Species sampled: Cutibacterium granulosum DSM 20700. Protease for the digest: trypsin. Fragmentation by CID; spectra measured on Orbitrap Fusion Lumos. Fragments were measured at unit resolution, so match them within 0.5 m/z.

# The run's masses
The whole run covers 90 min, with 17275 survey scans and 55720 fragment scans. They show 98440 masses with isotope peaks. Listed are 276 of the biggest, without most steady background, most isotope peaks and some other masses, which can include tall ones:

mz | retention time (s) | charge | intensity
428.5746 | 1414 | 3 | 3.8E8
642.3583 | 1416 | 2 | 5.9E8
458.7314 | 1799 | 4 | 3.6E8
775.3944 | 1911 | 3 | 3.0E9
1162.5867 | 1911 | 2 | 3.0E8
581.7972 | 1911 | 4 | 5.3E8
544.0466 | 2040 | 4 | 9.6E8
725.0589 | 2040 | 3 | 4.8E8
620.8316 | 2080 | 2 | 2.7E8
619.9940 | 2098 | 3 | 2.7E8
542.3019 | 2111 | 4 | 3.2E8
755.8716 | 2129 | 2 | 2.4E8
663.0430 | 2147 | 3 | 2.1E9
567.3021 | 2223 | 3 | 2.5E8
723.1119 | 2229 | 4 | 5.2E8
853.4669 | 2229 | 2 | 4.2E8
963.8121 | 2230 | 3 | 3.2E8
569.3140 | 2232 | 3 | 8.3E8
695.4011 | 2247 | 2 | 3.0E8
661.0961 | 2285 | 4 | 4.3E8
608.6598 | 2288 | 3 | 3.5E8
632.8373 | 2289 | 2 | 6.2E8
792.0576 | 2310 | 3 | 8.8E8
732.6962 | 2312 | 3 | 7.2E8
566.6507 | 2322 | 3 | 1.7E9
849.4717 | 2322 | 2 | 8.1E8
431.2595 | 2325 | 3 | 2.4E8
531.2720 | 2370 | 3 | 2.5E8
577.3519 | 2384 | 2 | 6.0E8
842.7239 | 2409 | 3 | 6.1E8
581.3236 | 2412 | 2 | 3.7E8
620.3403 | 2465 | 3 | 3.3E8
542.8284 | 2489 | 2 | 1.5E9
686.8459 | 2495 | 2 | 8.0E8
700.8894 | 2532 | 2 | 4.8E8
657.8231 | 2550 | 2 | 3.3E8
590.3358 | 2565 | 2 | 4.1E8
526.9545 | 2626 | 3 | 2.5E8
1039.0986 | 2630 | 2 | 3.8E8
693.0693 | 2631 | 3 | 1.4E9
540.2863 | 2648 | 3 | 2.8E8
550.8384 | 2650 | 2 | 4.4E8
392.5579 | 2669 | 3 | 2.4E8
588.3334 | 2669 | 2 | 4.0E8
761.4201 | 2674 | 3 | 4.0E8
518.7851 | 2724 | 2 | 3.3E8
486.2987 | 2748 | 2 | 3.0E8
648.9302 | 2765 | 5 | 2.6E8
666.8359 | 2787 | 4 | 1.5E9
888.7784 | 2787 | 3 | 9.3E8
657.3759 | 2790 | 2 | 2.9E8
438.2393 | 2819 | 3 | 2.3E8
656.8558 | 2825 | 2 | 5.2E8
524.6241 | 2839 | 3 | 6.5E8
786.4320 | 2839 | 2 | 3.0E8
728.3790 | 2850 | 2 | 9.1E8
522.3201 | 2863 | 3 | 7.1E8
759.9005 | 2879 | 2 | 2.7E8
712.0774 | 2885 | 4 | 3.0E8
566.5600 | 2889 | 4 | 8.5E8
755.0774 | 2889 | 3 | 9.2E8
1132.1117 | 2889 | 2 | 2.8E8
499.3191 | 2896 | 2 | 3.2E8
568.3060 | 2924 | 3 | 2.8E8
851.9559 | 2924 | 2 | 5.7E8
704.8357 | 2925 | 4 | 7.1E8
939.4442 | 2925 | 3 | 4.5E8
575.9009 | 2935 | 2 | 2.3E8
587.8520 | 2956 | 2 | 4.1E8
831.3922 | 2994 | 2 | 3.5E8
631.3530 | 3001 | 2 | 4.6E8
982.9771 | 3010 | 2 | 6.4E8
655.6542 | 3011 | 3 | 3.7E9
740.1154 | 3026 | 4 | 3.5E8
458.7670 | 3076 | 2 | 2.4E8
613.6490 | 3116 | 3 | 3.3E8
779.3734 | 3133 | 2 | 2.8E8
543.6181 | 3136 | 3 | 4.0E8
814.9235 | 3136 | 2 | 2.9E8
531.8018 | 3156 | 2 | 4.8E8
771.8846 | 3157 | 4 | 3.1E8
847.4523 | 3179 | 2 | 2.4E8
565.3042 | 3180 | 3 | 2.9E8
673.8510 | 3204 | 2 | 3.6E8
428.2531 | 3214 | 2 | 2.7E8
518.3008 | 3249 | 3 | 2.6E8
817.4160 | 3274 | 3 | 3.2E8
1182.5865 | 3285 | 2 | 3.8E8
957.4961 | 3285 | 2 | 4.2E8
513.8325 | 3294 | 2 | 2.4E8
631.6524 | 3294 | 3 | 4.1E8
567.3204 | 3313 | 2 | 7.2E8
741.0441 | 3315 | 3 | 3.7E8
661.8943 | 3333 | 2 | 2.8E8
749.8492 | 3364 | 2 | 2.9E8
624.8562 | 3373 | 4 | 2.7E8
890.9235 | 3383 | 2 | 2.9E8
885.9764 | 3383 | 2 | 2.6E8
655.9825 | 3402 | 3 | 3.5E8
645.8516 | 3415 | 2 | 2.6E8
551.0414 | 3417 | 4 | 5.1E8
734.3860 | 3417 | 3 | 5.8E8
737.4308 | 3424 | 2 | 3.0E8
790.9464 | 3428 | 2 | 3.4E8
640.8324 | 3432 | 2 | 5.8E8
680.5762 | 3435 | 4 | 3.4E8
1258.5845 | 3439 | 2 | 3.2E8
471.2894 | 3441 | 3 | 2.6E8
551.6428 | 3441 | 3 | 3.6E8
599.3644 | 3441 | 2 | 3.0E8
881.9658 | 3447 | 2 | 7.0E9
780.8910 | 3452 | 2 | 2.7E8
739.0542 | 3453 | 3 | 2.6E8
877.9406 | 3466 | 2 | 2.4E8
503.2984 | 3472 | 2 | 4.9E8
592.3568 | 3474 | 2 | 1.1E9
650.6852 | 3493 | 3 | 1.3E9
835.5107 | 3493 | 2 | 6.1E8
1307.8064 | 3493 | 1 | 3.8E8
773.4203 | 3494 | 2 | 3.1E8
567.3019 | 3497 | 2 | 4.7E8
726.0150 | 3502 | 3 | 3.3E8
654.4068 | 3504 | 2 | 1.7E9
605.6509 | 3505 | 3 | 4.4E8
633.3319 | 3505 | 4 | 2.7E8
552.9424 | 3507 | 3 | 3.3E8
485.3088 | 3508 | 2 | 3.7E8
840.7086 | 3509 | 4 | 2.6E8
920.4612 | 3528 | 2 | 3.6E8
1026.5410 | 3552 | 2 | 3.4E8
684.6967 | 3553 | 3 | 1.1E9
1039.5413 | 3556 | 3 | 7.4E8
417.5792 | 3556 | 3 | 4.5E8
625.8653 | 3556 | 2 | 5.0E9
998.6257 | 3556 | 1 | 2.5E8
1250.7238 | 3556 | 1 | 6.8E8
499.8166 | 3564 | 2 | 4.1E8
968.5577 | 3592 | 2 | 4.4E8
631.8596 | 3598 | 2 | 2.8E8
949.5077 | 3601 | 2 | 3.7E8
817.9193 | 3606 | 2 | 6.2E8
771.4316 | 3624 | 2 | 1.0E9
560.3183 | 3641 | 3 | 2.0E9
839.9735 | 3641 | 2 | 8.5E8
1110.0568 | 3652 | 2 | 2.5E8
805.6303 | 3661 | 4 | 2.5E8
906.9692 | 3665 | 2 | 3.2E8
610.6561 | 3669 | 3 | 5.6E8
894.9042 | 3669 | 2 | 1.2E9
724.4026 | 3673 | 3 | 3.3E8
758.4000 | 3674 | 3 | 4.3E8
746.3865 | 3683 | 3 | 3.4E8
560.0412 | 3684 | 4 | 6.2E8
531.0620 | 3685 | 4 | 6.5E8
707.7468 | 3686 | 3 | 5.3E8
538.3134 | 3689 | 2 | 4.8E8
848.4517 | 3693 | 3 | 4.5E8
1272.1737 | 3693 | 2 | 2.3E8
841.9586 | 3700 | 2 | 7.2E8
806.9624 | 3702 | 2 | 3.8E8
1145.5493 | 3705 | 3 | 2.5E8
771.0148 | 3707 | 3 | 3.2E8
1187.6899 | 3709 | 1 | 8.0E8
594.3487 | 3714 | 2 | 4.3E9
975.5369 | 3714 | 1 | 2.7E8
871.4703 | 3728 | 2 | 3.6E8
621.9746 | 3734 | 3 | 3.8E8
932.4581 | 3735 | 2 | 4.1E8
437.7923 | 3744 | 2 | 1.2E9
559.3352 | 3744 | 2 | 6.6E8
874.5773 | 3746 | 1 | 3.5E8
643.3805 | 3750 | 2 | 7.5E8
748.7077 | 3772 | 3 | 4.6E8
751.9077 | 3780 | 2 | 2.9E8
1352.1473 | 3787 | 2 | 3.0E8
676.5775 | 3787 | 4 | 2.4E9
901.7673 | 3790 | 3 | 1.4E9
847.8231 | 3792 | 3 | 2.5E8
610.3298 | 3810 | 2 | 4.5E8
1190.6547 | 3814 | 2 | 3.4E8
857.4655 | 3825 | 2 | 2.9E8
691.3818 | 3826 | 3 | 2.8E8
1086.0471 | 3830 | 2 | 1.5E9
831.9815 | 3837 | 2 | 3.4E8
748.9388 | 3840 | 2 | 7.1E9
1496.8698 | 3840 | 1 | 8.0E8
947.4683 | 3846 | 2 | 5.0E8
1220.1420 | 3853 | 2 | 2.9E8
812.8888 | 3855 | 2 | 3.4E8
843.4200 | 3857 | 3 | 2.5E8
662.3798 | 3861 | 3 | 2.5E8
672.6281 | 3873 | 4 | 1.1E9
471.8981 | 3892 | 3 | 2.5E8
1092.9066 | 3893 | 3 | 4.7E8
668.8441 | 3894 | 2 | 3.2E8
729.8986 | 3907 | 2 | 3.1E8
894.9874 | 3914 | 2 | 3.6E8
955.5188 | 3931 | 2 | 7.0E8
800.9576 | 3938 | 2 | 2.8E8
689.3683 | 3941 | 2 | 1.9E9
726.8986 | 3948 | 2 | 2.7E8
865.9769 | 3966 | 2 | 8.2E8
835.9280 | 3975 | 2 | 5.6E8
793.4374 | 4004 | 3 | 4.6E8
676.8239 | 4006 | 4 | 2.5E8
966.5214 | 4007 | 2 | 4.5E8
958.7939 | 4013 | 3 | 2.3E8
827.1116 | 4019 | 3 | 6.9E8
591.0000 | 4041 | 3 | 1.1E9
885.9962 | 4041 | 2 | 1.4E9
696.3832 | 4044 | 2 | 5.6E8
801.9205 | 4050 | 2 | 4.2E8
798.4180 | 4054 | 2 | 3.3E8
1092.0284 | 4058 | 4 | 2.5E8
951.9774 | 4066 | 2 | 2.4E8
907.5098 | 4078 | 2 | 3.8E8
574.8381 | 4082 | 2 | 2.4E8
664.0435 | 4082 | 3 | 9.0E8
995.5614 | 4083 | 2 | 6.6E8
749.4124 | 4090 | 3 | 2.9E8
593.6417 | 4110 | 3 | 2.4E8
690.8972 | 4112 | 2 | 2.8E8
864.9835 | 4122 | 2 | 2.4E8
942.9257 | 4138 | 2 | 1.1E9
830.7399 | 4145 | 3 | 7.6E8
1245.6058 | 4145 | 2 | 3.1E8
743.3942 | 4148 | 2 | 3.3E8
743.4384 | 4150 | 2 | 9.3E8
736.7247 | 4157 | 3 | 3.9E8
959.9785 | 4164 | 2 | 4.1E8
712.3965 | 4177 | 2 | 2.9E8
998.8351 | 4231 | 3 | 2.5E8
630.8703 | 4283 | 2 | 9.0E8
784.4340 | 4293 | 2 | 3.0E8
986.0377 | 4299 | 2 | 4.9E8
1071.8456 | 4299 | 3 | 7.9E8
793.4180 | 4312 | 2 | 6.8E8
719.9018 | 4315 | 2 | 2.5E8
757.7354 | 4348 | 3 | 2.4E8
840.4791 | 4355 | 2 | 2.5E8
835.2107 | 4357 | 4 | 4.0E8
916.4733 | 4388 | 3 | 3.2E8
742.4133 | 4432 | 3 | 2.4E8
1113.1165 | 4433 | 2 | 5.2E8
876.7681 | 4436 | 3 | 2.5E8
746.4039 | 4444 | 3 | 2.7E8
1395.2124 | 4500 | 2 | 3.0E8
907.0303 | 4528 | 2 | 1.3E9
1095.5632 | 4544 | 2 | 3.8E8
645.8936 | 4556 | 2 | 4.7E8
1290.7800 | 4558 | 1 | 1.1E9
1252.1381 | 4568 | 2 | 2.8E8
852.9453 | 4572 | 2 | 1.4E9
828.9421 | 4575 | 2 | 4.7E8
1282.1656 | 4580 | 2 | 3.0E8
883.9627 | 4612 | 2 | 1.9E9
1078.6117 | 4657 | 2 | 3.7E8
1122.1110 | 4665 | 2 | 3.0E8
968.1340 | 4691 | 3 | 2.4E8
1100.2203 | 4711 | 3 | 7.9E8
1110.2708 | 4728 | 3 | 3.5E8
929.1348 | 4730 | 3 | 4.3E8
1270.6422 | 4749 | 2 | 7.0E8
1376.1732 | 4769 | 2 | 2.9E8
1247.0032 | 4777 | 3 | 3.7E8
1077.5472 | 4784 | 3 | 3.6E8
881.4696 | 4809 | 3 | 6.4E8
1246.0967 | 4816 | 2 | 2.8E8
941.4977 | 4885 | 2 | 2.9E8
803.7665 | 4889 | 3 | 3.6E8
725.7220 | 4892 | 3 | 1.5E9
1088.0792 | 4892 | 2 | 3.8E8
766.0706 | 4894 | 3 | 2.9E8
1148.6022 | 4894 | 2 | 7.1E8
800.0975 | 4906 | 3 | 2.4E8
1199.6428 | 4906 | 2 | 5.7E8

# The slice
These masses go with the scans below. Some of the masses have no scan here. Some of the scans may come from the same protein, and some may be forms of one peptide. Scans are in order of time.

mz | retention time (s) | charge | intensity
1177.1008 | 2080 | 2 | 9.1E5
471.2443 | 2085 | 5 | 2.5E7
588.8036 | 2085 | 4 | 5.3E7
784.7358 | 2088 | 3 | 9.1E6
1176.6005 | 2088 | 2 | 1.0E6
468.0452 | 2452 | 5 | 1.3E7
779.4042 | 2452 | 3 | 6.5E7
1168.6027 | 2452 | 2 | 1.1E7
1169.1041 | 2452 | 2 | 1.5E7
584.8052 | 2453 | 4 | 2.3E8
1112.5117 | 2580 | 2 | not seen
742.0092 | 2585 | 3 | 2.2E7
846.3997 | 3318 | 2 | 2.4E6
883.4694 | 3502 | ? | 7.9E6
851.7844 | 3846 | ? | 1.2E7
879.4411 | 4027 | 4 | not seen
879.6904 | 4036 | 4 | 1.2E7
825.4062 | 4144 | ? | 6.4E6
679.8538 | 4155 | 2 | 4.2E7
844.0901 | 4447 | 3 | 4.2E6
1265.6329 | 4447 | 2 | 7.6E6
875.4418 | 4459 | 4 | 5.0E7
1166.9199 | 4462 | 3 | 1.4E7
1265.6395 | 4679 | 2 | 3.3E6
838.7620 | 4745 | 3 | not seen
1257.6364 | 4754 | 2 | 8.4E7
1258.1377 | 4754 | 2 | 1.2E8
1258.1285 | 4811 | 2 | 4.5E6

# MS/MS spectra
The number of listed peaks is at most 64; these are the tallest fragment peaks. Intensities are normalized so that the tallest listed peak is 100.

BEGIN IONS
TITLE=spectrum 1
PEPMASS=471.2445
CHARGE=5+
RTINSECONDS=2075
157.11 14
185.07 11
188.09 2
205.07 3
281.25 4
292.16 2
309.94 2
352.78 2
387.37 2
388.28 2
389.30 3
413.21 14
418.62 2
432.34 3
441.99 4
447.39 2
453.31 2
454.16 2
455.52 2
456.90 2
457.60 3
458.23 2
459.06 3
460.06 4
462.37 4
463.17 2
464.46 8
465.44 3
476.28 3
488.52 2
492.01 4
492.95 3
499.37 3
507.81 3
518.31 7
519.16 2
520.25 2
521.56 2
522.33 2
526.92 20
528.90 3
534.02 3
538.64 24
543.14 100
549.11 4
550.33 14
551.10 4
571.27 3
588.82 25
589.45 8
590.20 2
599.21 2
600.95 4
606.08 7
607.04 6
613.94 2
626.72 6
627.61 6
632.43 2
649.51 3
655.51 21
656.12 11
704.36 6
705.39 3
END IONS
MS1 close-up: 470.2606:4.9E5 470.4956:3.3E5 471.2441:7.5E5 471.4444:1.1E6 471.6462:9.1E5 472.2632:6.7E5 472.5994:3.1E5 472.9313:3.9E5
Assigned peaks:
518.31,y5
526.92,y15 3+
550.33,y16 3+
588.82,y17 3+
185.07,b2
389.30,b4
476.28,b5
589.45,b6
704.36,b7
157.11,a2
519.16,y5 isotope
705.39,b7 isotope
Assignment: AIGM(+15.99)SLDAGGHLTHGFRPNISGK
Reliability: 99%
Close rivals: none

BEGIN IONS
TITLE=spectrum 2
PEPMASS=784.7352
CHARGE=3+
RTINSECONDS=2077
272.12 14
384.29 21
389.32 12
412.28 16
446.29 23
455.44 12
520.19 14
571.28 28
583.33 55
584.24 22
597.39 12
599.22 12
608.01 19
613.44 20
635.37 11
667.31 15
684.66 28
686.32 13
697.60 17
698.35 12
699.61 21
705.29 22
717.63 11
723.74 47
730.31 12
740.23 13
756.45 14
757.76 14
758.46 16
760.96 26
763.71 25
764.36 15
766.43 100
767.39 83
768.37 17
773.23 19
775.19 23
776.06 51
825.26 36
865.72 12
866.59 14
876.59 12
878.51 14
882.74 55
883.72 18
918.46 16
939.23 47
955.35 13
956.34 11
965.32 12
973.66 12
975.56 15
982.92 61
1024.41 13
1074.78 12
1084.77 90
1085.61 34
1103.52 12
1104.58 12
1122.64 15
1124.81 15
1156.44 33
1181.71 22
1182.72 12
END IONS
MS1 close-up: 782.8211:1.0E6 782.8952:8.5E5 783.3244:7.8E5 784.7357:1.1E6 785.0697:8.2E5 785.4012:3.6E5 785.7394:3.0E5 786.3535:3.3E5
Assigned peaks:
918.46,y8
975.56,y9
760.96,y14 2+
825.26,y16 2+
882.74,y17 2+
939.23,y18 2+
982.92,y19 2+
1084.77,y21 2+
389.32,b4
775.19,b8
1103.52,b22 2+
597.39,y6-H2O
571.28,b6-H2O
686.32,b7-H2O
Assignment: AIGM(+15.99)SLDAGGHLTHGFRPNISGK
Reliability: 99%
Close rivals: none

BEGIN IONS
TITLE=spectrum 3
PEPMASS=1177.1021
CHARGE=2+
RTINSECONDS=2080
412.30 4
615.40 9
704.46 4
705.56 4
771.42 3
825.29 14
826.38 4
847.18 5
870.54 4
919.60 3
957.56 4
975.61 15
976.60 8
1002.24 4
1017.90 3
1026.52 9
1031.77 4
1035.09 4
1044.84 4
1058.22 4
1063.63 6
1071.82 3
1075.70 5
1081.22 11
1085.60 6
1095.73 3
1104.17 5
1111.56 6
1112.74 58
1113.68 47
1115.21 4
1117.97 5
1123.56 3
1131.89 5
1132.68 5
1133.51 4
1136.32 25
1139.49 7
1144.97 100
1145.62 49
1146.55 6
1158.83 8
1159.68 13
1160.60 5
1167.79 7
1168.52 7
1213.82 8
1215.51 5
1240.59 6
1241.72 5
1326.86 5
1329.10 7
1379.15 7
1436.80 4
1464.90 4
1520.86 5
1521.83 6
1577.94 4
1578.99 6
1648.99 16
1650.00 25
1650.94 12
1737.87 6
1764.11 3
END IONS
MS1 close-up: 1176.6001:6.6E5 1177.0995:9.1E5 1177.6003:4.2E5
Assigned peaks:
615.40,y6
771.42,y7
975.61,y9
1112.74,y10
1213.82,y11
1326.86,y12
1520.86,y14
1577.94,y15
1648.99,y16
825.29,y16 2+
1764.11,y17
704.46,b7
1026.52,b11
1139.49,b12
1240.59,b13
1737.87,b17
957.56,y9-H2O
1095.73,y10-NH3
1111.56,a12
1167.79,p-H2O 2+
976.60,y9 isotope
1113.68,y10 isotope
1241.72,b13 isotope
Assignment: AIGM(+15.99)SLDAGGHLTHGFRPNISGK at M+1
Reliability: 99%
Close rivals: none

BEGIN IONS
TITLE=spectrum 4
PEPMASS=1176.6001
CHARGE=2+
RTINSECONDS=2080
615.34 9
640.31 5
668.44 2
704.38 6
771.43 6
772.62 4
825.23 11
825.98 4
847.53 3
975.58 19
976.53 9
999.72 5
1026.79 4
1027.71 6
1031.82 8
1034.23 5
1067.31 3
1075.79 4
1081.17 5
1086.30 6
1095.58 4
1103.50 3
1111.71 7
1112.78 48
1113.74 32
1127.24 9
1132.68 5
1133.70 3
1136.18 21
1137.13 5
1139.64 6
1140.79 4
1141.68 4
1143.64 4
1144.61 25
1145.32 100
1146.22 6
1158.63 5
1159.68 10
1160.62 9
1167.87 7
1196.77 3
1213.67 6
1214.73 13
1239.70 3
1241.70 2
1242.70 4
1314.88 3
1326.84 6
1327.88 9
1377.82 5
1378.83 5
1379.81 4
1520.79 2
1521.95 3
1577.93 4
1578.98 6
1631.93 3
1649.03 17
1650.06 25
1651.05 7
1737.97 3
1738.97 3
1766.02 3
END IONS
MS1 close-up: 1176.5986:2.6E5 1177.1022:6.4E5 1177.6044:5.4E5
Assigned peaks:
615.34,y6
771.43,y7
975.58,y9
1112.78,y10
1213.67,y11
1326.84,y12
1520.79,y14
1577.93,y15
1649.03,y16
825.23,y16 2+
704.38,b7
1139.64,b12
1377.82,b14
1737.97,b17
1095.58,y10-NH3
1196.77,y11-NH3
1631.93,y16-NH3
976.53,y9 isotope
1113.74,y10 isotope
1140.79,b12 isotope
1378.83,b14 isotope
1521.95,y14 isotope
1738.97,b17 isotope
Assignment: AIGM(+15.99)SLDAGGHLTHGFRPNISGK
Reliability: 99%
Close rivals: none

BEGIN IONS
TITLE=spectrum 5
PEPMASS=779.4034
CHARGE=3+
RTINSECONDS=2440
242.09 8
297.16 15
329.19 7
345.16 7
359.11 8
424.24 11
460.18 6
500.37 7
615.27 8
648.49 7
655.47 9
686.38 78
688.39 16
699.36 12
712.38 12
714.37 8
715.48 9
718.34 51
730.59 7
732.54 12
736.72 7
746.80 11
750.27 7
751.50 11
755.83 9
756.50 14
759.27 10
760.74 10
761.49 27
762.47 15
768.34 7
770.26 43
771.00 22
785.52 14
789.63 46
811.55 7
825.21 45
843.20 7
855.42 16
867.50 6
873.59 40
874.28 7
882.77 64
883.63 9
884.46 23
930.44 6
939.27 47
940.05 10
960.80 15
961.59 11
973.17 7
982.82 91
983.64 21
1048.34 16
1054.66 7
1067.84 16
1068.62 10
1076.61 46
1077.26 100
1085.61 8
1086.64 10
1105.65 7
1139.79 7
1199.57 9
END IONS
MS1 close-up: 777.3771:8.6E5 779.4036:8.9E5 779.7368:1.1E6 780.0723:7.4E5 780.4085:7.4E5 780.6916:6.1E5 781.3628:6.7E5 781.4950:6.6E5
Against scan 2, this peptide measures about 16.00 Da lighter. Shared peaks include scan 2's y16 2+, y17 2+, y18 2+ and y19 2+. Shifted by that mass, divided by the ion's charge: that scan's b8 to 759.27, y21 2+ to 1076.61.
Assigned peaks:
615.27,y6
732.54,y13 2+
789.63,y15 2+
825.21,y16 2+
882.77,y17 2+
939.27,y18 2+
982.82,y19 2+
1048.34,y20 2+
699.36,y20 3+
1076.61,y21 2+
718.34,y21 3+
755.83,y22 3+
242.09,b3
460.18,b5
688.39,b7
759.27,b8
873.59,b10
500.37,y5-H2O
855.42,b10-H2O
1105.65,b12-H2O
1086.64,b22-H2O 2+
Assignment: AIGMSLDAGGHLTHGFRPNISGK
Reliability: 99%
Close rivals: none

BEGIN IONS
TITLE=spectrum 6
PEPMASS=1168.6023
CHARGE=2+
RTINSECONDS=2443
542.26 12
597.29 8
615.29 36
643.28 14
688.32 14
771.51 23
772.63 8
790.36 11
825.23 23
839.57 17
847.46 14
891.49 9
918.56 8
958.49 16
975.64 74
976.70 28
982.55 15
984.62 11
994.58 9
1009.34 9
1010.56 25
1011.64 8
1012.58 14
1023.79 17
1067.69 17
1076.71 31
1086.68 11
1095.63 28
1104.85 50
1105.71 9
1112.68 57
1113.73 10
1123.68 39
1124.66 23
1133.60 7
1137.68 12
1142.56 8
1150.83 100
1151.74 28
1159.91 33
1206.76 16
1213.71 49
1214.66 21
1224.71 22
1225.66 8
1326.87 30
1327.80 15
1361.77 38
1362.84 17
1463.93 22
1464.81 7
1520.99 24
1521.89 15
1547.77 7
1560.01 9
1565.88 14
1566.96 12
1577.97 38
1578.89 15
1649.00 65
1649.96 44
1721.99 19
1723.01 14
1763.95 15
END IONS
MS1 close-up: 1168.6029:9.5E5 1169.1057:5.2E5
The same neutral mass as scan 5, in a different charge state and at about the same time. The peaks in common include that scan's b7, y6, y16 2+ and y21 2+.
Assigned peaks:
615.29,y6
771.51,y7
918.56,y8
975.64,y9
1112.68,y10
1213.71,y11
1326.87,y12
1463.93,y13
1520.99,y14
1577.97,y15
1649.00,y16
825.23,y16 2+
1763.95,y17
1076.71,y21 2+
688.32,b7
1010.56,b11
1123.68,b12
1224.71,b13
1361.77,b14
1565.88,b16
1721.99,b17
1023.79,b20 2+
1206.76,b13-H2O
1547.77,b16-H2O
982.55,a11 or y19 2+
1159.91,p-H2O 2+
772.63,y7 isotope
976.70,y9 isotope
1011.64,b11 isotope
1113.73,y10 isotope
1124.66,b12 isotope
1214.66,y11 isotope
1225.66,b13 isotope
1327.80,y12 isotope
1362.84,b14 isotope
1464.81,y13 isotope
1521.89,y14 isotope
1566.96,b16 isotope
1578.89,y15 isotope
1649.96,y16 isotope
1723.01,b17 isotope
Assignment: AIGMSLDAGGHLTHGFRPNISGK
Reliability: 99%
Close rivals: none

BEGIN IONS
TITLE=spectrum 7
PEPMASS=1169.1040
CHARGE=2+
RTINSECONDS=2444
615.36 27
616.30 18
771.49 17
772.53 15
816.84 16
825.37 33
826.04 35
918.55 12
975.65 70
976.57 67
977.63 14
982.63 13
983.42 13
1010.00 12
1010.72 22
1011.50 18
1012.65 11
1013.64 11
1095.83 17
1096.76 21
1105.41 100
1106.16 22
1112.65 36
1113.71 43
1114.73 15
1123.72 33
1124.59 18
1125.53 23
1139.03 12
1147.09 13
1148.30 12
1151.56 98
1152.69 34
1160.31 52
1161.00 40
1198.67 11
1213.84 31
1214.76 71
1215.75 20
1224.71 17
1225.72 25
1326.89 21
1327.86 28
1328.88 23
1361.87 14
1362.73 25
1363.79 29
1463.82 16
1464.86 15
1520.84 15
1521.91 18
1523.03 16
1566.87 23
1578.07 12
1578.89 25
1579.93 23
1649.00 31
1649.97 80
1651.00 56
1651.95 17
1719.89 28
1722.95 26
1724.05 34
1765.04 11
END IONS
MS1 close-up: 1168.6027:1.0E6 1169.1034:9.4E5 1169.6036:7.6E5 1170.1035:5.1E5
Assigned peaks:
615.36,y6
771.49,y7
918.55,y8
975.65,y9
1112.65,y10
1213.84,y11
1326.89,y12
1463.82,y13
1520.84,y14
1578.07,y15
1649.00,y16
825.37,y16 2+
1010.72,b11
1123.72,b12
1224.71,b13
1361.87,b14
982.63,y19 2+ or a11
1124.59,b12 isotope
1464.86,y13 isotope
Assignment: AIGMSLDAGGHLTHGFRPNISGK at M+1
Reliability: 90%
Close rivals: AIGMSLDAGGHLTHGFRPN(+0.98)ISGK, probability 5%
Either deamidation, or the instrument picked a heavier isotope.

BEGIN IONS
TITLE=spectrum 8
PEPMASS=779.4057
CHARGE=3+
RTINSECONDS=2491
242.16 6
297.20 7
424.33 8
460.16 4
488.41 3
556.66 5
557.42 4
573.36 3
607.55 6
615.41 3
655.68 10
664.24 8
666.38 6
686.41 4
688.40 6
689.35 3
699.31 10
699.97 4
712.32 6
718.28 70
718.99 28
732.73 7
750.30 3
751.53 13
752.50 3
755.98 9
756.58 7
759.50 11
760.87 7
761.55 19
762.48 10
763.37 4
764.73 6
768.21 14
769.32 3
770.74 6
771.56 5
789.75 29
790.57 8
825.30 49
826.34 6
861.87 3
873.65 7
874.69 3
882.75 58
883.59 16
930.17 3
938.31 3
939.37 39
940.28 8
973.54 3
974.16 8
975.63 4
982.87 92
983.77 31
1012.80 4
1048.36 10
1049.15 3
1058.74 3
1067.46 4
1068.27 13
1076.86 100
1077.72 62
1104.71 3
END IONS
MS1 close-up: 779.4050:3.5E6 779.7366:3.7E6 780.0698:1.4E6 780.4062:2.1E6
Same neutral mass as scan 6, in a different charge state. Shared peaks include that scan's b7, y6, y9, y16 2+ and y21 2+.
Assigned peaks:
615.41,y6
975.63,y9
607.55,y11 2+
760.87,y14 2+
789.75,y15 2+
825.30,y16 2+
882.75,y17 2+
939.37,y18 2+
982.87,y19 2+
1048.36,y20 2+
699.31,y20 3+
1076.86,y21 2+
718.28,y21 3+
755.98,y22 3+
242.16,b3
460.16,b5
573.36,b6
688.40,b7
759.50,b8
655.68,y19 3+ or y12-NH3 2+
689.35,b7 isotope
Assignment: AIGMSLDAGGHLTHGFRPNISGK
Reliability: 99%
Close rivals: none

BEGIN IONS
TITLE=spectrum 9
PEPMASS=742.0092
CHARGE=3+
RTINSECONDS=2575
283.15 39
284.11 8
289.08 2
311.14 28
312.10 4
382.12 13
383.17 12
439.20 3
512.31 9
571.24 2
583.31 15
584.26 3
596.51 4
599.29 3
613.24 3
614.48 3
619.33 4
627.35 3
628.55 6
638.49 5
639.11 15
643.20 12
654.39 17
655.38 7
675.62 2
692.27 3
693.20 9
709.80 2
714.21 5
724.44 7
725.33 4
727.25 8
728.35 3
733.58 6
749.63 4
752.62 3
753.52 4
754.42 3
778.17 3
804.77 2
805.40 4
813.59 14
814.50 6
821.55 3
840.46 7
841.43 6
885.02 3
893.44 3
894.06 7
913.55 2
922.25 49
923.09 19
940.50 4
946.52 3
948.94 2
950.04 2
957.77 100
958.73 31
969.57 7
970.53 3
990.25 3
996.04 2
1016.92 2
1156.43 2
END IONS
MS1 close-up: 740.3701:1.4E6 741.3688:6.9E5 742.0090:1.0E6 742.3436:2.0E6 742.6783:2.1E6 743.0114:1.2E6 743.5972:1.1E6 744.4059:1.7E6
Assigned peaks:
512.31,y4
583.31,y5
654.39,y6
753.52,y7
840.46,y8
969.57,y9
643.20,y12 2+
813.59,y15 2+
893.44,y16 2+
922.25,y17 2+
957.77,y18 2+
311.14,b2
382.12,b3
439.20,b4
599.29,b5
940.50,b8
1156.43,b10
283.15,a2
693.20,y19 3+ or b12 2+
584.26,y5 isotope
655.38,y6 isotope
970.53,y9 isotope
Assignment: FYAGC(+57.02)QNVDTVESVAAEHAR
Reliability: 99%
Close rivals: none

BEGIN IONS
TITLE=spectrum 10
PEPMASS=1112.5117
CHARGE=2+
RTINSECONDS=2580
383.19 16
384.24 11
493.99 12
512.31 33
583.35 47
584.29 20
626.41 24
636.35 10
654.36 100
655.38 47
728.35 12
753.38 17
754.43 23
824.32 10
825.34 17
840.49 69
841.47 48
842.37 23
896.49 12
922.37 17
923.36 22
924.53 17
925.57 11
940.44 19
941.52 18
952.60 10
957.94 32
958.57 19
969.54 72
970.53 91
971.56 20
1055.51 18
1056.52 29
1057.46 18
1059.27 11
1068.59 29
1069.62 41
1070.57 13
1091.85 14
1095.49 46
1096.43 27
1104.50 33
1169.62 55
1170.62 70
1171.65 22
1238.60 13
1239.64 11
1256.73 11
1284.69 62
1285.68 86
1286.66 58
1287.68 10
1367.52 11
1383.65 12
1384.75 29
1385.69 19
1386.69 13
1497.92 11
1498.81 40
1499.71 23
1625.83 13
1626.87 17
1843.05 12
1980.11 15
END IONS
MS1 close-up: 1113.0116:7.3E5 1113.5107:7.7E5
The same neutral mass as scan 9, at another charge and at about the same time. Shared peaks include that scan's b8, y4, y5, y6, y7, y8, y9 and y18 2+.
Assigned peaks:
383.19,y3
512.31,y4
583.35,y5
654.36,y6
753.38,y7
840.49,y8
969.54,y9
1068.59,y10
1169.62,y11
1284.69,y12
1383.65,y13
1497.92,y14
1625.83,y15
957.94,y18 2+
940.44,b8
1055.51,b9
1384.75,b12
636.35,y6-H2O
824.32,b7-NH3
922.37,b8-H2O
923.36,b8-NH3
1238.60,b11-NH3
1367.52,b12-NH3
584.29,y5 isotope
655.38,y6 isotope
924.53,b8-NH3 isotope
1239.64,b11-NH3 isotope
1385.69,b12 isotope
Assignment: FYAGC(+57.02)QNVDTVESVAAEHAR
Reliability: 99%
Close rivals: none

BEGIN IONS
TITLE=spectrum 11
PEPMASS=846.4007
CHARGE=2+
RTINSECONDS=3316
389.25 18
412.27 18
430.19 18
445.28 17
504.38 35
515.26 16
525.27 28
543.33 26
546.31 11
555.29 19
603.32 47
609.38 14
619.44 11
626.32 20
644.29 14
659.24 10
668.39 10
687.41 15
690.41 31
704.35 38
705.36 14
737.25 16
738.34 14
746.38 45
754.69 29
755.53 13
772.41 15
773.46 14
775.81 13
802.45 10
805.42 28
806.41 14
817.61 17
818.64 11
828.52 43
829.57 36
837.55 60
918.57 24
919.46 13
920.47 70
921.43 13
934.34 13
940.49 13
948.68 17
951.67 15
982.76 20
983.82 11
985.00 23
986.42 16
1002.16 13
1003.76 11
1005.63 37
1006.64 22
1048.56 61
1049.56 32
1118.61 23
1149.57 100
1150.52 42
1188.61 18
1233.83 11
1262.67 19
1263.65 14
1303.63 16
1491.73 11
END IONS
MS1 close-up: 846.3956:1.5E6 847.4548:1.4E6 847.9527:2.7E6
Assigned peaks:
389.25,y3
504.38,y4
690.41,y5
805.42,y6
920.47,y7
1048.56,y8
1149.57,y9
1262.67,y10
1491.73,y12
746.38,y12 2+
430.19,b4
543.33,b5
644.29,b6
772.41,b7
1188.61,b10
1303.63,b11
412.27,b4-H2O
525.27,b5-H2O
626.32,b6-H2O
515.26,a5
837.55,p-H2O 2+
806.41,y6 isotope
921.43,y7 isotope
1049.56,y8 isotope
1150.52,y9 isotope
1263.65,y10 isotope
Assignment: TVNDLTQDDWDTLR
Reliability: 99%
Close rivals: none

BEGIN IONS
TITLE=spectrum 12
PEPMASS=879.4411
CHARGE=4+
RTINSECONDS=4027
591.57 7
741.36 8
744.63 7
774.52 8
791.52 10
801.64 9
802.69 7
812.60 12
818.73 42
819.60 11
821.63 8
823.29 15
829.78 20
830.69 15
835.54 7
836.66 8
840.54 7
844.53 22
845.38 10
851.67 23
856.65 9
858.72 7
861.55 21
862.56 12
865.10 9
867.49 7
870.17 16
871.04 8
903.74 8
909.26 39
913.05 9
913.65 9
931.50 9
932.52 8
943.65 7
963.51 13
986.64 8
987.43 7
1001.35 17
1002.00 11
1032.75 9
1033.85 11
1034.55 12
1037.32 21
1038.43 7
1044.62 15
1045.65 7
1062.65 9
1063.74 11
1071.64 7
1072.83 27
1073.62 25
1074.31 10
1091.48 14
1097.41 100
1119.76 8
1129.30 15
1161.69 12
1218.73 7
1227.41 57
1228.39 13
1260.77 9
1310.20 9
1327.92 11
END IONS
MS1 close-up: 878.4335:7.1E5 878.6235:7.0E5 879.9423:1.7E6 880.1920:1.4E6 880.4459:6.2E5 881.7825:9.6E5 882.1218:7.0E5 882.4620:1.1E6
Assigned peaks:
840.54,y8
913.05,y16 2+
986.64,y17 2+
1037.32,y18 2+
1072.83,y19 2+
1129.30,y20 2+
1227.41,y22 2+
818.73,y22 3+
909.26,y25 3+
1001.35,y27 3+
791.52,b7
1062.65,b10
931.50,b9-H2O
1044.62,b10-H2O or y28 3+
Assignment: LIASENYASLPVLATM(+15.99)GTWFSDKYAEGTIGHR
Reliability: 90%
Close rivals: none

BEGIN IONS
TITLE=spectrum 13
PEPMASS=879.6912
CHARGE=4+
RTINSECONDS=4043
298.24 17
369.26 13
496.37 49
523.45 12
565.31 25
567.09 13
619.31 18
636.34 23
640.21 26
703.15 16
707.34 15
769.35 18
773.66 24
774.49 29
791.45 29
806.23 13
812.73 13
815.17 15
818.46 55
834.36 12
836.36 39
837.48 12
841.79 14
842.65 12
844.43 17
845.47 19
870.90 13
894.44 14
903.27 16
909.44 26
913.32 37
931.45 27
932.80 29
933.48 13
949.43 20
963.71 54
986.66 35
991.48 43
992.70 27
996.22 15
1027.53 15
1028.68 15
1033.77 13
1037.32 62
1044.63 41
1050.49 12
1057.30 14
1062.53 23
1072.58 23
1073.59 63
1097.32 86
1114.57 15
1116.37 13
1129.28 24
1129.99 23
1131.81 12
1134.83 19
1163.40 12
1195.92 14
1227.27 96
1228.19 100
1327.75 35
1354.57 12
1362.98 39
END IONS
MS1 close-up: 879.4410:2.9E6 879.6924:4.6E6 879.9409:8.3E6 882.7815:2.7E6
Assigned peaks:
369.26,y3
640.21,y6
769.35,y7
913.32,y16 2+
986.66,y17 2+
1037.32,y18 2+
1072.58,y19 2+
1129.28,y20 2+
1227.27,y22 2+
818.46,y22 3+
1362.98,y25 2+
1073.59,y29 3+
1097.32,y30 3+
298.24,b3
791.45,b7
949.43,b9
1062.53,b10
565.31,y5-H2O
496.37,b5-H2O
844.43,b8-H2O
931.45,b9-H2O
1044.63,b10-H2O or y28 3+
1114.57,y10-NH3 or b31 3+
1134.83,y31 3+ or b21 2+
Assignment: LIASENYASLPVLATM(+15.99)GTWFSDKYAEGTIGHR at M+1
Reliability: 98%
Close rivals: none

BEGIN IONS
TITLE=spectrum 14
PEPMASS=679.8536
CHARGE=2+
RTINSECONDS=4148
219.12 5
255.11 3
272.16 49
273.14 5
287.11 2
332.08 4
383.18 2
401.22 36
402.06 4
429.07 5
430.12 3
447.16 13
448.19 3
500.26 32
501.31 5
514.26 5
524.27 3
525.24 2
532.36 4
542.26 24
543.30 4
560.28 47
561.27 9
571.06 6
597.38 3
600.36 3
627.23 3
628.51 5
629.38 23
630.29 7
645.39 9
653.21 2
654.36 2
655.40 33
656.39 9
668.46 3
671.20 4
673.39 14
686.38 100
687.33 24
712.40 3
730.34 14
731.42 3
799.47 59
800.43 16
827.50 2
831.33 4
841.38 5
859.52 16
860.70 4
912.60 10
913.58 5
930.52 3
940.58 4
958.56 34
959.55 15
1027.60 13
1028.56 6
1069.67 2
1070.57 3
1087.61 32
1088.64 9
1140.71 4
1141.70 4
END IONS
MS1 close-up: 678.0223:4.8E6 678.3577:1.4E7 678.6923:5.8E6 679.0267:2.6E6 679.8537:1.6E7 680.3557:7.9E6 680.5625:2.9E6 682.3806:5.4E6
Assigned peaks:
272.16,y2
401.22,y3
500.26,y4
629.38,y5
686.38,y6
799.47,y7
912.60,y8
1027.60,y9
514.26,y9 2+
1140.71,y10
219.12,b2
332.08,b3
447.16,b4
560.28,b5
673.39,b6
730.34,b7
859.52,b8
958.56,b9
1087.61,b10
255.11,y2-NH3
383.18,y3-H2O
542.26,b5-H2O
655.40,b6-H2O
712.40,b7-H2O
841.38,b8-H2O
940.58,b9-H2O
1069.67,b10-H2O
532.36,a5
645.39,a6
930.52,a9
402.06,y3 isotope
448.19,b4 isotope
501.31,y4 isotope
561.27,b5 isotope
630.29,y5 isotope
656.39,b6-H2O isotope
687.33,y6 isotope
731.42,b7 isotope
800.43,y7 isotope
860.70,b8 isotope
913.58,y8 isotope
959.55,b9 isotope
1028.56,y9 isotope
1088.64,b10 isotope
Assignment: SMLDIIGEVEPR
Reliability: 99%
Close rivals: none

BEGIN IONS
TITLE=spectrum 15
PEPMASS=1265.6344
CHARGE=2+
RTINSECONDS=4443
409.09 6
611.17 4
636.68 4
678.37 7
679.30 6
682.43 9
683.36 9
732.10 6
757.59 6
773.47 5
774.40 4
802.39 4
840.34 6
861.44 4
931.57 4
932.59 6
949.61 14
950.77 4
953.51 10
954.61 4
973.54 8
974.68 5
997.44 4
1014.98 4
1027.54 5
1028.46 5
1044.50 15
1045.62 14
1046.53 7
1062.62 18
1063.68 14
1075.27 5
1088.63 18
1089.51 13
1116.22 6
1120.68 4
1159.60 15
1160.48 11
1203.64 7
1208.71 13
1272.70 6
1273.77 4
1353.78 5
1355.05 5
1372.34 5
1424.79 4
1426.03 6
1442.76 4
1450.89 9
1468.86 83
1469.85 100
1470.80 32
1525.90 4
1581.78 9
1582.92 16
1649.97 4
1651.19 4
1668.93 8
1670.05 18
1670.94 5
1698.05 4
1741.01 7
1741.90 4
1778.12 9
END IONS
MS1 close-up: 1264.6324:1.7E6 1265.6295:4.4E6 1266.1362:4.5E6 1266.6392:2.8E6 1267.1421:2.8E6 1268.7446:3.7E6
Assigned peaks:
682.43,y5
840.34,y7
1088.63,y9
1272.70,y11
1468.86,y13
1581.78,y14
1668.93,y15
949.61,b9
1062.62,b10
1442.76,b14
1450.89,y13-H2O
773.47,b7-H2O
931.57,b9-H2O
932.59,b9-NH3
1044.50,b10-H2O
1424.79,b14-H2O
1426.03,b14-NH3
1525.90,b15-H2O
1159.60,y10 or b11
950.77,b9 isotope
1063.68,b10 isotope
1089.51,y9 isotope
1273.77,y11 isotope
Assignment: LIASENYASLPVLATM(+15.99)GTWFSDK
Reliability: 90%
Close rivals: none

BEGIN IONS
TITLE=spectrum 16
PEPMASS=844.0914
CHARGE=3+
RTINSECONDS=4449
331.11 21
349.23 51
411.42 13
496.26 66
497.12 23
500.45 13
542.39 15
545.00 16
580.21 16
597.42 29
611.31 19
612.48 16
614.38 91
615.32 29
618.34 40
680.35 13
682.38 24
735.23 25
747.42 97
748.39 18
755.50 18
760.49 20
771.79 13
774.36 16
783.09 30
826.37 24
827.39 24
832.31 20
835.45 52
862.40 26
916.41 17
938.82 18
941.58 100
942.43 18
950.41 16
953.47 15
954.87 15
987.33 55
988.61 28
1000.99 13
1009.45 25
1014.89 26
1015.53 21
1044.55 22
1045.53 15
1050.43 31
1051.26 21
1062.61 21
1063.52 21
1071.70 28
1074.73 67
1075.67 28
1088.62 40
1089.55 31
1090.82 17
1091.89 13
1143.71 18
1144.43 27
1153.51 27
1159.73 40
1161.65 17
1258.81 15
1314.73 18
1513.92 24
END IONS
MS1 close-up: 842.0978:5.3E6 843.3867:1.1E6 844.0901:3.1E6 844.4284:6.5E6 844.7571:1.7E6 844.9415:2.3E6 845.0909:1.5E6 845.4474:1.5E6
The same neutral mass as scan 15, at another charge and at about the same time. The peaks in common include that scan's b10, y5 and y9.
Assigned peaks:
349.23,y3
496.26,y4
682.38,y5
987.33,y8
1088.62,y9
545.00,y9 2+
735.23,y13 2+
862.40,b8
1062.61,b10
1258.81,b12
331.11,y3-H2O
1143.71,y21-H2O 2+
611.31,b6-NH3
774.36,b7-NH3
1044.55,b10-H2O
580.21,b11 2+ or y10 2+
1159.73,b11 or y10
497.12,y4 isotope
1045.53,b10-H2O isotope
1089.55,y9 isotope
Assignment: LIASENYASLPVLATM(+15.99)GTWFSDK
Reliability: 99%
Close rivals: none

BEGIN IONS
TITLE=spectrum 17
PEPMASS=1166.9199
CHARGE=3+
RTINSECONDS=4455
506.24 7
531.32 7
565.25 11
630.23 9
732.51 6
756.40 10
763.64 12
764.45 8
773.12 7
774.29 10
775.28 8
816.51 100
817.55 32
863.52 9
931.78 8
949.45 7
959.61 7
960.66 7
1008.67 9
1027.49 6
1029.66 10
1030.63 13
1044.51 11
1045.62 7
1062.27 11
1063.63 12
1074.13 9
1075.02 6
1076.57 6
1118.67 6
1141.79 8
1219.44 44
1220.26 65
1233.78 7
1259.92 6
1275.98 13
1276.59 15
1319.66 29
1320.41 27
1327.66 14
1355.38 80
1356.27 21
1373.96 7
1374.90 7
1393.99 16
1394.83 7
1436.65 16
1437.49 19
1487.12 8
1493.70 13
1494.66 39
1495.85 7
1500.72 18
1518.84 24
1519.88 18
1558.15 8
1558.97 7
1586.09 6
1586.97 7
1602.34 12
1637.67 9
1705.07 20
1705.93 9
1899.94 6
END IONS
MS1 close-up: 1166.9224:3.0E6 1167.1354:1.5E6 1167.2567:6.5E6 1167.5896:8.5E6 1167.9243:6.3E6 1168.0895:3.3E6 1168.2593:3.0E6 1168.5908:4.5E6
Assigned peaks:
1219.44,y22 2+
1275.98,y23 2+
1319.66,y24 2+
1436.65,y26 2+
1493.70,y27 2+
1558.15,y28 2+
949.45,b9
565.25,y5-H2O
774.29,b7-NH3
1044.51,b10-H2O
1500.72,b28-NH3 2+ or b28-H2O 2+
Assignment: LIASENYASLPVLATMGTWFSDKYAEGTIGHR
Reliability: 60%
Close rivals: none

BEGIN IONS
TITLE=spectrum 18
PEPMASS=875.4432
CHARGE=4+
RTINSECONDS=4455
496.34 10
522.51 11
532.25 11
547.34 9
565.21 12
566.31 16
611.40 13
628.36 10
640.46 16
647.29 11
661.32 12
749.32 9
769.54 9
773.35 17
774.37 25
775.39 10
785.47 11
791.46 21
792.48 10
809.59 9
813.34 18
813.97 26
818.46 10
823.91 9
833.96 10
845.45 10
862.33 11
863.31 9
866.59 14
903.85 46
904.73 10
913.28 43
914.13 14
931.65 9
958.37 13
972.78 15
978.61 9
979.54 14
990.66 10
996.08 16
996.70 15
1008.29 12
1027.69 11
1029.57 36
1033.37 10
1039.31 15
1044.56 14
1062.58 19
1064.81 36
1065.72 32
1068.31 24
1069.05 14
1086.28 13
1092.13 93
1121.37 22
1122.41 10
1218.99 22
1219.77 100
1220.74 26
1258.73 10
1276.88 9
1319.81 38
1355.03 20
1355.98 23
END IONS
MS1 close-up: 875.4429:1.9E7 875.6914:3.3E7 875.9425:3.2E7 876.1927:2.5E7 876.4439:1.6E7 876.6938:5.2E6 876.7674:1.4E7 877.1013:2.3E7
Compared with scan 12, the neutral mass is about 15.99 Da lighter. Shared peaks include that scan's b7, b10 and y16 2+. Moved by the same mass, divided by the ion's charge: that scan's y17 2+ to 978.61, y19 2+ to 1064.81, y20 2+ to 1121.37, y25 3+ to 903.85.
Assigned peaks:
640.46,y6
769.54,y7
913.28,y16 2+
978.61,y17 2+
1064.81,y19 2+
1121.37,y20 2+
1355.03,y25 2+
903.85,y25 3+
628.36,b6
791.46,b7
862.33,b8
1062.58,b10
1258.73,b12
866.59,b17 2+
496.34,b5-H2O
773.35,b7-H2O
774.37,b7-NH3
1044.56,b10-H2O
566.31,y5-NH3 or y10 2+
775.39,b7-NH3 isotope
792.48,b7 isotope
Assignment: LIASENYASLPVLATMGTWFSDKYAEGTIGHR
Reliability: 90%
Close rivals: none

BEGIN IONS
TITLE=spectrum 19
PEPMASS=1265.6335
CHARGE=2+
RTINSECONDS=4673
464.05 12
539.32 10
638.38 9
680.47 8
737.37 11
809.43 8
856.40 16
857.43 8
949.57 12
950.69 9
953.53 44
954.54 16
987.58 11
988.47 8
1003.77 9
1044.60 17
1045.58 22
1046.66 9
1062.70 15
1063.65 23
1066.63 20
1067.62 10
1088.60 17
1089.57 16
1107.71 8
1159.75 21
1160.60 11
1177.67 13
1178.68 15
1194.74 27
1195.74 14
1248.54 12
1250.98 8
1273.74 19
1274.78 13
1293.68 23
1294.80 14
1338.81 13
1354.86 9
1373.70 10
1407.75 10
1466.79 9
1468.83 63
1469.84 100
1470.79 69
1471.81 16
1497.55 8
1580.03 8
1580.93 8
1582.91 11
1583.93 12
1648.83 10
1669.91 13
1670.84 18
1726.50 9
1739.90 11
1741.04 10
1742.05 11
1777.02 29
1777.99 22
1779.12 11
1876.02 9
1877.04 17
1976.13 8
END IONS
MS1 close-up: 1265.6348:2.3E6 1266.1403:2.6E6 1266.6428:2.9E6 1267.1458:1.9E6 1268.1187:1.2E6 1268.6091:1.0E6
Same neutral mass as scan 16, in a different charge state, but 4 min later. The peaks in common include that scan's b10, y8 and y9.
Assigned peaks:
987.58,y8
1088.60,y9
1468.83,y13
1739.90,y16
949.57,b9
1062.70,b10
1159.75,b11
1044.60,b10-H2O
1045.58,b10-NH3
1354.86,b13-NH3
950.69,b9 isotope
988.47,y8 isotope
1046.66,b10-NH3 isotope
1160.60,b11 isotope
1741.04,y16 isotope
Assignment: LIASENYASLPVLATM(+15.99)GTWFSDK
Reliability: 90%
Close rivals: none

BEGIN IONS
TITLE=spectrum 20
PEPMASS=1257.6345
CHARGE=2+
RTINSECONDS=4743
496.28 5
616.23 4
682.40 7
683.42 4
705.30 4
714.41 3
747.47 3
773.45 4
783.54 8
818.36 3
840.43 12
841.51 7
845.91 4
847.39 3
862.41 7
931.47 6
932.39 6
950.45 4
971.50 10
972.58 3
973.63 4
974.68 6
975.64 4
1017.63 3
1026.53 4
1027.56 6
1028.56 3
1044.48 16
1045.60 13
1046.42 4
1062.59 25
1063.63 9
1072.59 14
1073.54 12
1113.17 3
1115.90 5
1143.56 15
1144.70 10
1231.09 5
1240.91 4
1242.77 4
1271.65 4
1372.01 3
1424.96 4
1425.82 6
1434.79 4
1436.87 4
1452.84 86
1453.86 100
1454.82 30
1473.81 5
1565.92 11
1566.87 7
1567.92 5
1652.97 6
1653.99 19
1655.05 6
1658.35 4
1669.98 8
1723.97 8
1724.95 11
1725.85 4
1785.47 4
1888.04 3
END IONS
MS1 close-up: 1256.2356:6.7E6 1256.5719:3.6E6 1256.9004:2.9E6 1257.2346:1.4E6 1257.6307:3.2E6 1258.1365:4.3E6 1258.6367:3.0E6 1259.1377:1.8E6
Against scan 16, the neutral mass is about 16.00 Da lighter. The peaks in common include that scan's b8, b10 and y5. Shifted by that mass: scan 16's y8 to 971.50, y9 to 1072.59.
Assigned peaks:
682.40,y5
840.43,y7
971.50,y8
1072.59,y9
1143.56,y10
1452.84,y13
1565.92,y14
1652.97,y15
1723.97,y16
862.41,b8
1062.59,b10
1434.79,y13-H2O
773.45,b7-H2O
931.47,b9-H2O
932.39,b9-NH3
1044.48,b10-H2O
1424.96,b14-H2O
1425.82,b14-NH3
683.42,y5 isotope
841.51,y7 isotope
972.58,y8 isotope
1063.63,b10 isotope
1144.70,y10 isotope
1566.87,y14 isotope
Assignment: LIASENYASLPVLATMGTWFSDK
Reliability: 99%
Close rivals: none

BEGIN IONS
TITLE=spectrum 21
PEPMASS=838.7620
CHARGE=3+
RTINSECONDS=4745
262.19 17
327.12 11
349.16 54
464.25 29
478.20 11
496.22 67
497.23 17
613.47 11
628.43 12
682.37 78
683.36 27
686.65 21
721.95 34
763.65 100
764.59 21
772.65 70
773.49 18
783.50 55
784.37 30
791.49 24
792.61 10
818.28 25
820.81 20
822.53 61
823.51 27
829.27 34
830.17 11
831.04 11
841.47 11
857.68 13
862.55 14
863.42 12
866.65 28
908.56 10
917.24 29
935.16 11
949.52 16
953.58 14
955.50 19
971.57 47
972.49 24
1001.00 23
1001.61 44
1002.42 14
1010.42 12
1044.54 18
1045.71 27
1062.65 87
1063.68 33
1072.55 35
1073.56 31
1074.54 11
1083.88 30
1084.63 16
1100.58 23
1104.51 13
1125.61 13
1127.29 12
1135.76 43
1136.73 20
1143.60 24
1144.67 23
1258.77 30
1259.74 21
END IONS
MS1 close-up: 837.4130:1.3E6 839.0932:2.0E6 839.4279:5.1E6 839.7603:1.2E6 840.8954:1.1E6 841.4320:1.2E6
Same neutral mass as scan 20, at another charge and at about the same time. The peaks in common include scan 20's b10, y5, y8, y9 and y10.
Assigned peaks:
262.19,y2
349.16,y3
496.22,y4
682.37,y5
971.57,y8
1072.55,y9
1143.60,y10
628.43,b6
791.49,b7
949.52,b9
1062.65,b10
1258.77,b12
686.65,b13 2+
721.95,b14 2+
772.65,b15 2+
866.65,b17 2+
917.24,b18 2+
1010.42,b19 2+
1083.88,b20 2+
1127.29,b21 2+
1125.61,y10-H2O
935.16,y17-H2O 2+
1044.54,b10-H2O
763.65,b15-H2O 2+
829.27,b16-H2O 2+
857.68,b17-H2O 2+
783.50,y6 or y14 2+
862.55,b8 or y16 2+
1001.00,y18 2+ or b19-H2O 2+
497.23,y4 isotope
683.36,y5 isotope
792.61,b7 isotope
972.49,y8 isotope
1063.68,b10 isotope
1259.74,b12 isotope
Assignment: LIASENYASLPVLATMGTWFSDK
Reliability: 99%
Close rivals: none

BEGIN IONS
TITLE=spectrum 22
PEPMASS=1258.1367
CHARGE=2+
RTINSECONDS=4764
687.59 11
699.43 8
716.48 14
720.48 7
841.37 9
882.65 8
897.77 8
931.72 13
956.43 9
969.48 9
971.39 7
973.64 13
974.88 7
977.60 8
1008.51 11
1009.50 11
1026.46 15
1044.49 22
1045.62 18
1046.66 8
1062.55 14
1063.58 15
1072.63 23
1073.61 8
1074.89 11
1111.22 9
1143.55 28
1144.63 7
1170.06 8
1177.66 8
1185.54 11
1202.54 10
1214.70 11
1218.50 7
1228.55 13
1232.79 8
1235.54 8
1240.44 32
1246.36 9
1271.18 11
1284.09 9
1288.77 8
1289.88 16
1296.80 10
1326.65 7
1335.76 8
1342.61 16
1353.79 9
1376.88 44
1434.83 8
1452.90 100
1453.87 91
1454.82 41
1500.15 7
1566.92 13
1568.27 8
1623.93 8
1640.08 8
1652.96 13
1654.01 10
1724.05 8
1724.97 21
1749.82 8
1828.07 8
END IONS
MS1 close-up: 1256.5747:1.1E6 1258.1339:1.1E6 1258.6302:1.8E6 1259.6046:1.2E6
Assigned peaks:
971.39,y8
1072.63,y9
1143.55,y10
1452.90,y13
1652.96,y15
1724.05,y16
1062.55,b10
1434.83,y13-H2O
931.72,b9-H2O
1353.79,b13-H2O
1073.61,y9 isotope
1453.87,y13 isotope
1654.01,y15 isotope
Assignment: LIASENYASLPVLATMGTWFSDK at M+1
Reliability: 90%
Close rivals: none

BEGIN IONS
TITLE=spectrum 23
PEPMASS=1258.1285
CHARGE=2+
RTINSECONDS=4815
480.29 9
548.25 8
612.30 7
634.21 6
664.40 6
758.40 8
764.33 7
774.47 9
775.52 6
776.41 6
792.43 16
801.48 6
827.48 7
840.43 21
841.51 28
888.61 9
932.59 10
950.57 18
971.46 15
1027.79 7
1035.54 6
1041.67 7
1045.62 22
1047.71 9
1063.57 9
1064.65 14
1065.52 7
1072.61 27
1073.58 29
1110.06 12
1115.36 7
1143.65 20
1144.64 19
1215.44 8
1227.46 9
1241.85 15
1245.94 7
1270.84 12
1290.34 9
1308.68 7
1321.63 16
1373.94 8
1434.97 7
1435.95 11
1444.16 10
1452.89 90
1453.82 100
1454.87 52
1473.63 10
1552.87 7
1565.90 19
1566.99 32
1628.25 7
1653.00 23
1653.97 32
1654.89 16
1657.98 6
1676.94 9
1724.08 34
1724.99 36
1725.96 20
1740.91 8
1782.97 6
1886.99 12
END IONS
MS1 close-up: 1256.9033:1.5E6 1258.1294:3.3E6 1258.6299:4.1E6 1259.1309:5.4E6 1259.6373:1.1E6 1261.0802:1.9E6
Assigned peaks:
840.43,y7
971.46,y8
1072.61,y9
1143.65,y10
1452.89,y13
1565.90,y14
1653.00,y15
1724.08,y16
1886.99,y17
792.43,b7
950.57,b9
1063.57,b10
664.40,y5-H2O
1434.97,y13-H2O
1435.95,y13-NH3
612.30,b6-NH3
774.47,b7-H2O
932.59,b9-H2O
1045.62,b10-H2O
1241.85,b12-H2O
1657.98,b16-H2O
764.33,a7
1035.54,a10
1453.82,y13 isotope
1724.99,y16 isotope
Assignment: LIASEN(+0.98)YASLPVLATMGTWFSDK
Reliability: 40%
Close rivals: none

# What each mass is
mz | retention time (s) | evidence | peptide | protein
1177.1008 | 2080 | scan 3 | AIGM(+15.99)SLDAGGHLTHGFRPNISGK at M+1 | glyA
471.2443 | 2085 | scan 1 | AIGM(+15.99)SLDAGGHLTHGFRPNISGK | glyA
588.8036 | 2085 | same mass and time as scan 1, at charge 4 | AIGM(+15.99)SLDAGGHLTHGFRPNISGK | glyA
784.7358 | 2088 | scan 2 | AIGM(+15.99)SLDAGGHLTHGFRPNISGK | glyA
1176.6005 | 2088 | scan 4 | AIGM(+15.99)SLDAGGHLTHGFRPNISGK | glyA
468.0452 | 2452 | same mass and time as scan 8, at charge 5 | AIGMSLDAGGHLTHGFRPNISGK | glyA
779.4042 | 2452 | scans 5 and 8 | AIGMSLDAGGHLTHGFRPNISGK | glyA
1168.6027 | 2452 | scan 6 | AIGMSLDAGGHLTHGFRPNISGK | glyA
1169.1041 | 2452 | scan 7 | AIGMSLDAGGHLTHGFRPNISGK at M+1 | glyA
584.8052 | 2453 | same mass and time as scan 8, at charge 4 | AIGMSLDAGGHLTHGFRPNISGK | glyA
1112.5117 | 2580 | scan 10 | FYAGC(+57.02)QNVDTVESVAAEHAR | glyA
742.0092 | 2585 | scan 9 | FYAGC(+57.02)QNVDTVESVAAEHAR | glyA
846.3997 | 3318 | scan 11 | TVNDLTQDDWDTLR | glyA
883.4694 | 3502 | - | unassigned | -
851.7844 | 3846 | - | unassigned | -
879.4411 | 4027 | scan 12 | LIASENYASLPVLATM(+15.99)GTWFSDKYAEGTIGHR | glyA
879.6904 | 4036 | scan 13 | LIASENYASLPVLATM(+15.99)GTWFSDKYAEGTIGHR at M+1 | glyA
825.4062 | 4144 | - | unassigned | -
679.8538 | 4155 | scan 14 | SMLDIIGEVEPR | glyA
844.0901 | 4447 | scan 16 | LIASENYASLPVLATM(+15.99)GTWFSDK | glyA
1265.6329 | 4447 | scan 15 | LIASENYASLPVLATM(+15.99)GTWFSDK | glyA
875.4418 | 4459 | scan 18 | LIASENYASLPVLATMGTWFSDKYAEGTIGHR | glyA
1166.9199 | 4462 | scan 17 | LIASENYASLPVLATMGTWFSDKYAEGTIGHR (uncertain) | glyA, if the peptide is right
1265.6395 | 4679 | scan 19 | LIASENYASLPVLATM(+15.99)GTWFSDK | glyA
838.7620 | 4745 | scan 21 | LIASENYASLPVLATMGTWFSDK | glyA
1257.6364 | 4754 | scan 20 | LIASENYASLPVLATMGTWFSDK | glyA
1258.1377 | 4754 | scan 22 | LIASENYASLPVLATMGTWFSDK at M+1 | glyA
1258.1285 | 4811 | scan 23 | LIASEN(+0.98)YASLPVLATMGTWFSDK (only a guess) | glyA, if the peptide is right

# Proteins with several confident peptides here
- Scans 1, 2, 3, 4, 5, 6, 7, 8, 9, 10, 11, 12, 13, 14, 15, 16, 18, 19, 20, 21 and 22: 6 peptides of Serine hydroxymethyltransferase (glyA, U1FBK2). These scans cover residues 23-34, 52-103, 146-159 and 167-189 of its 489 residues. Scans 17 and 23 may belong here too.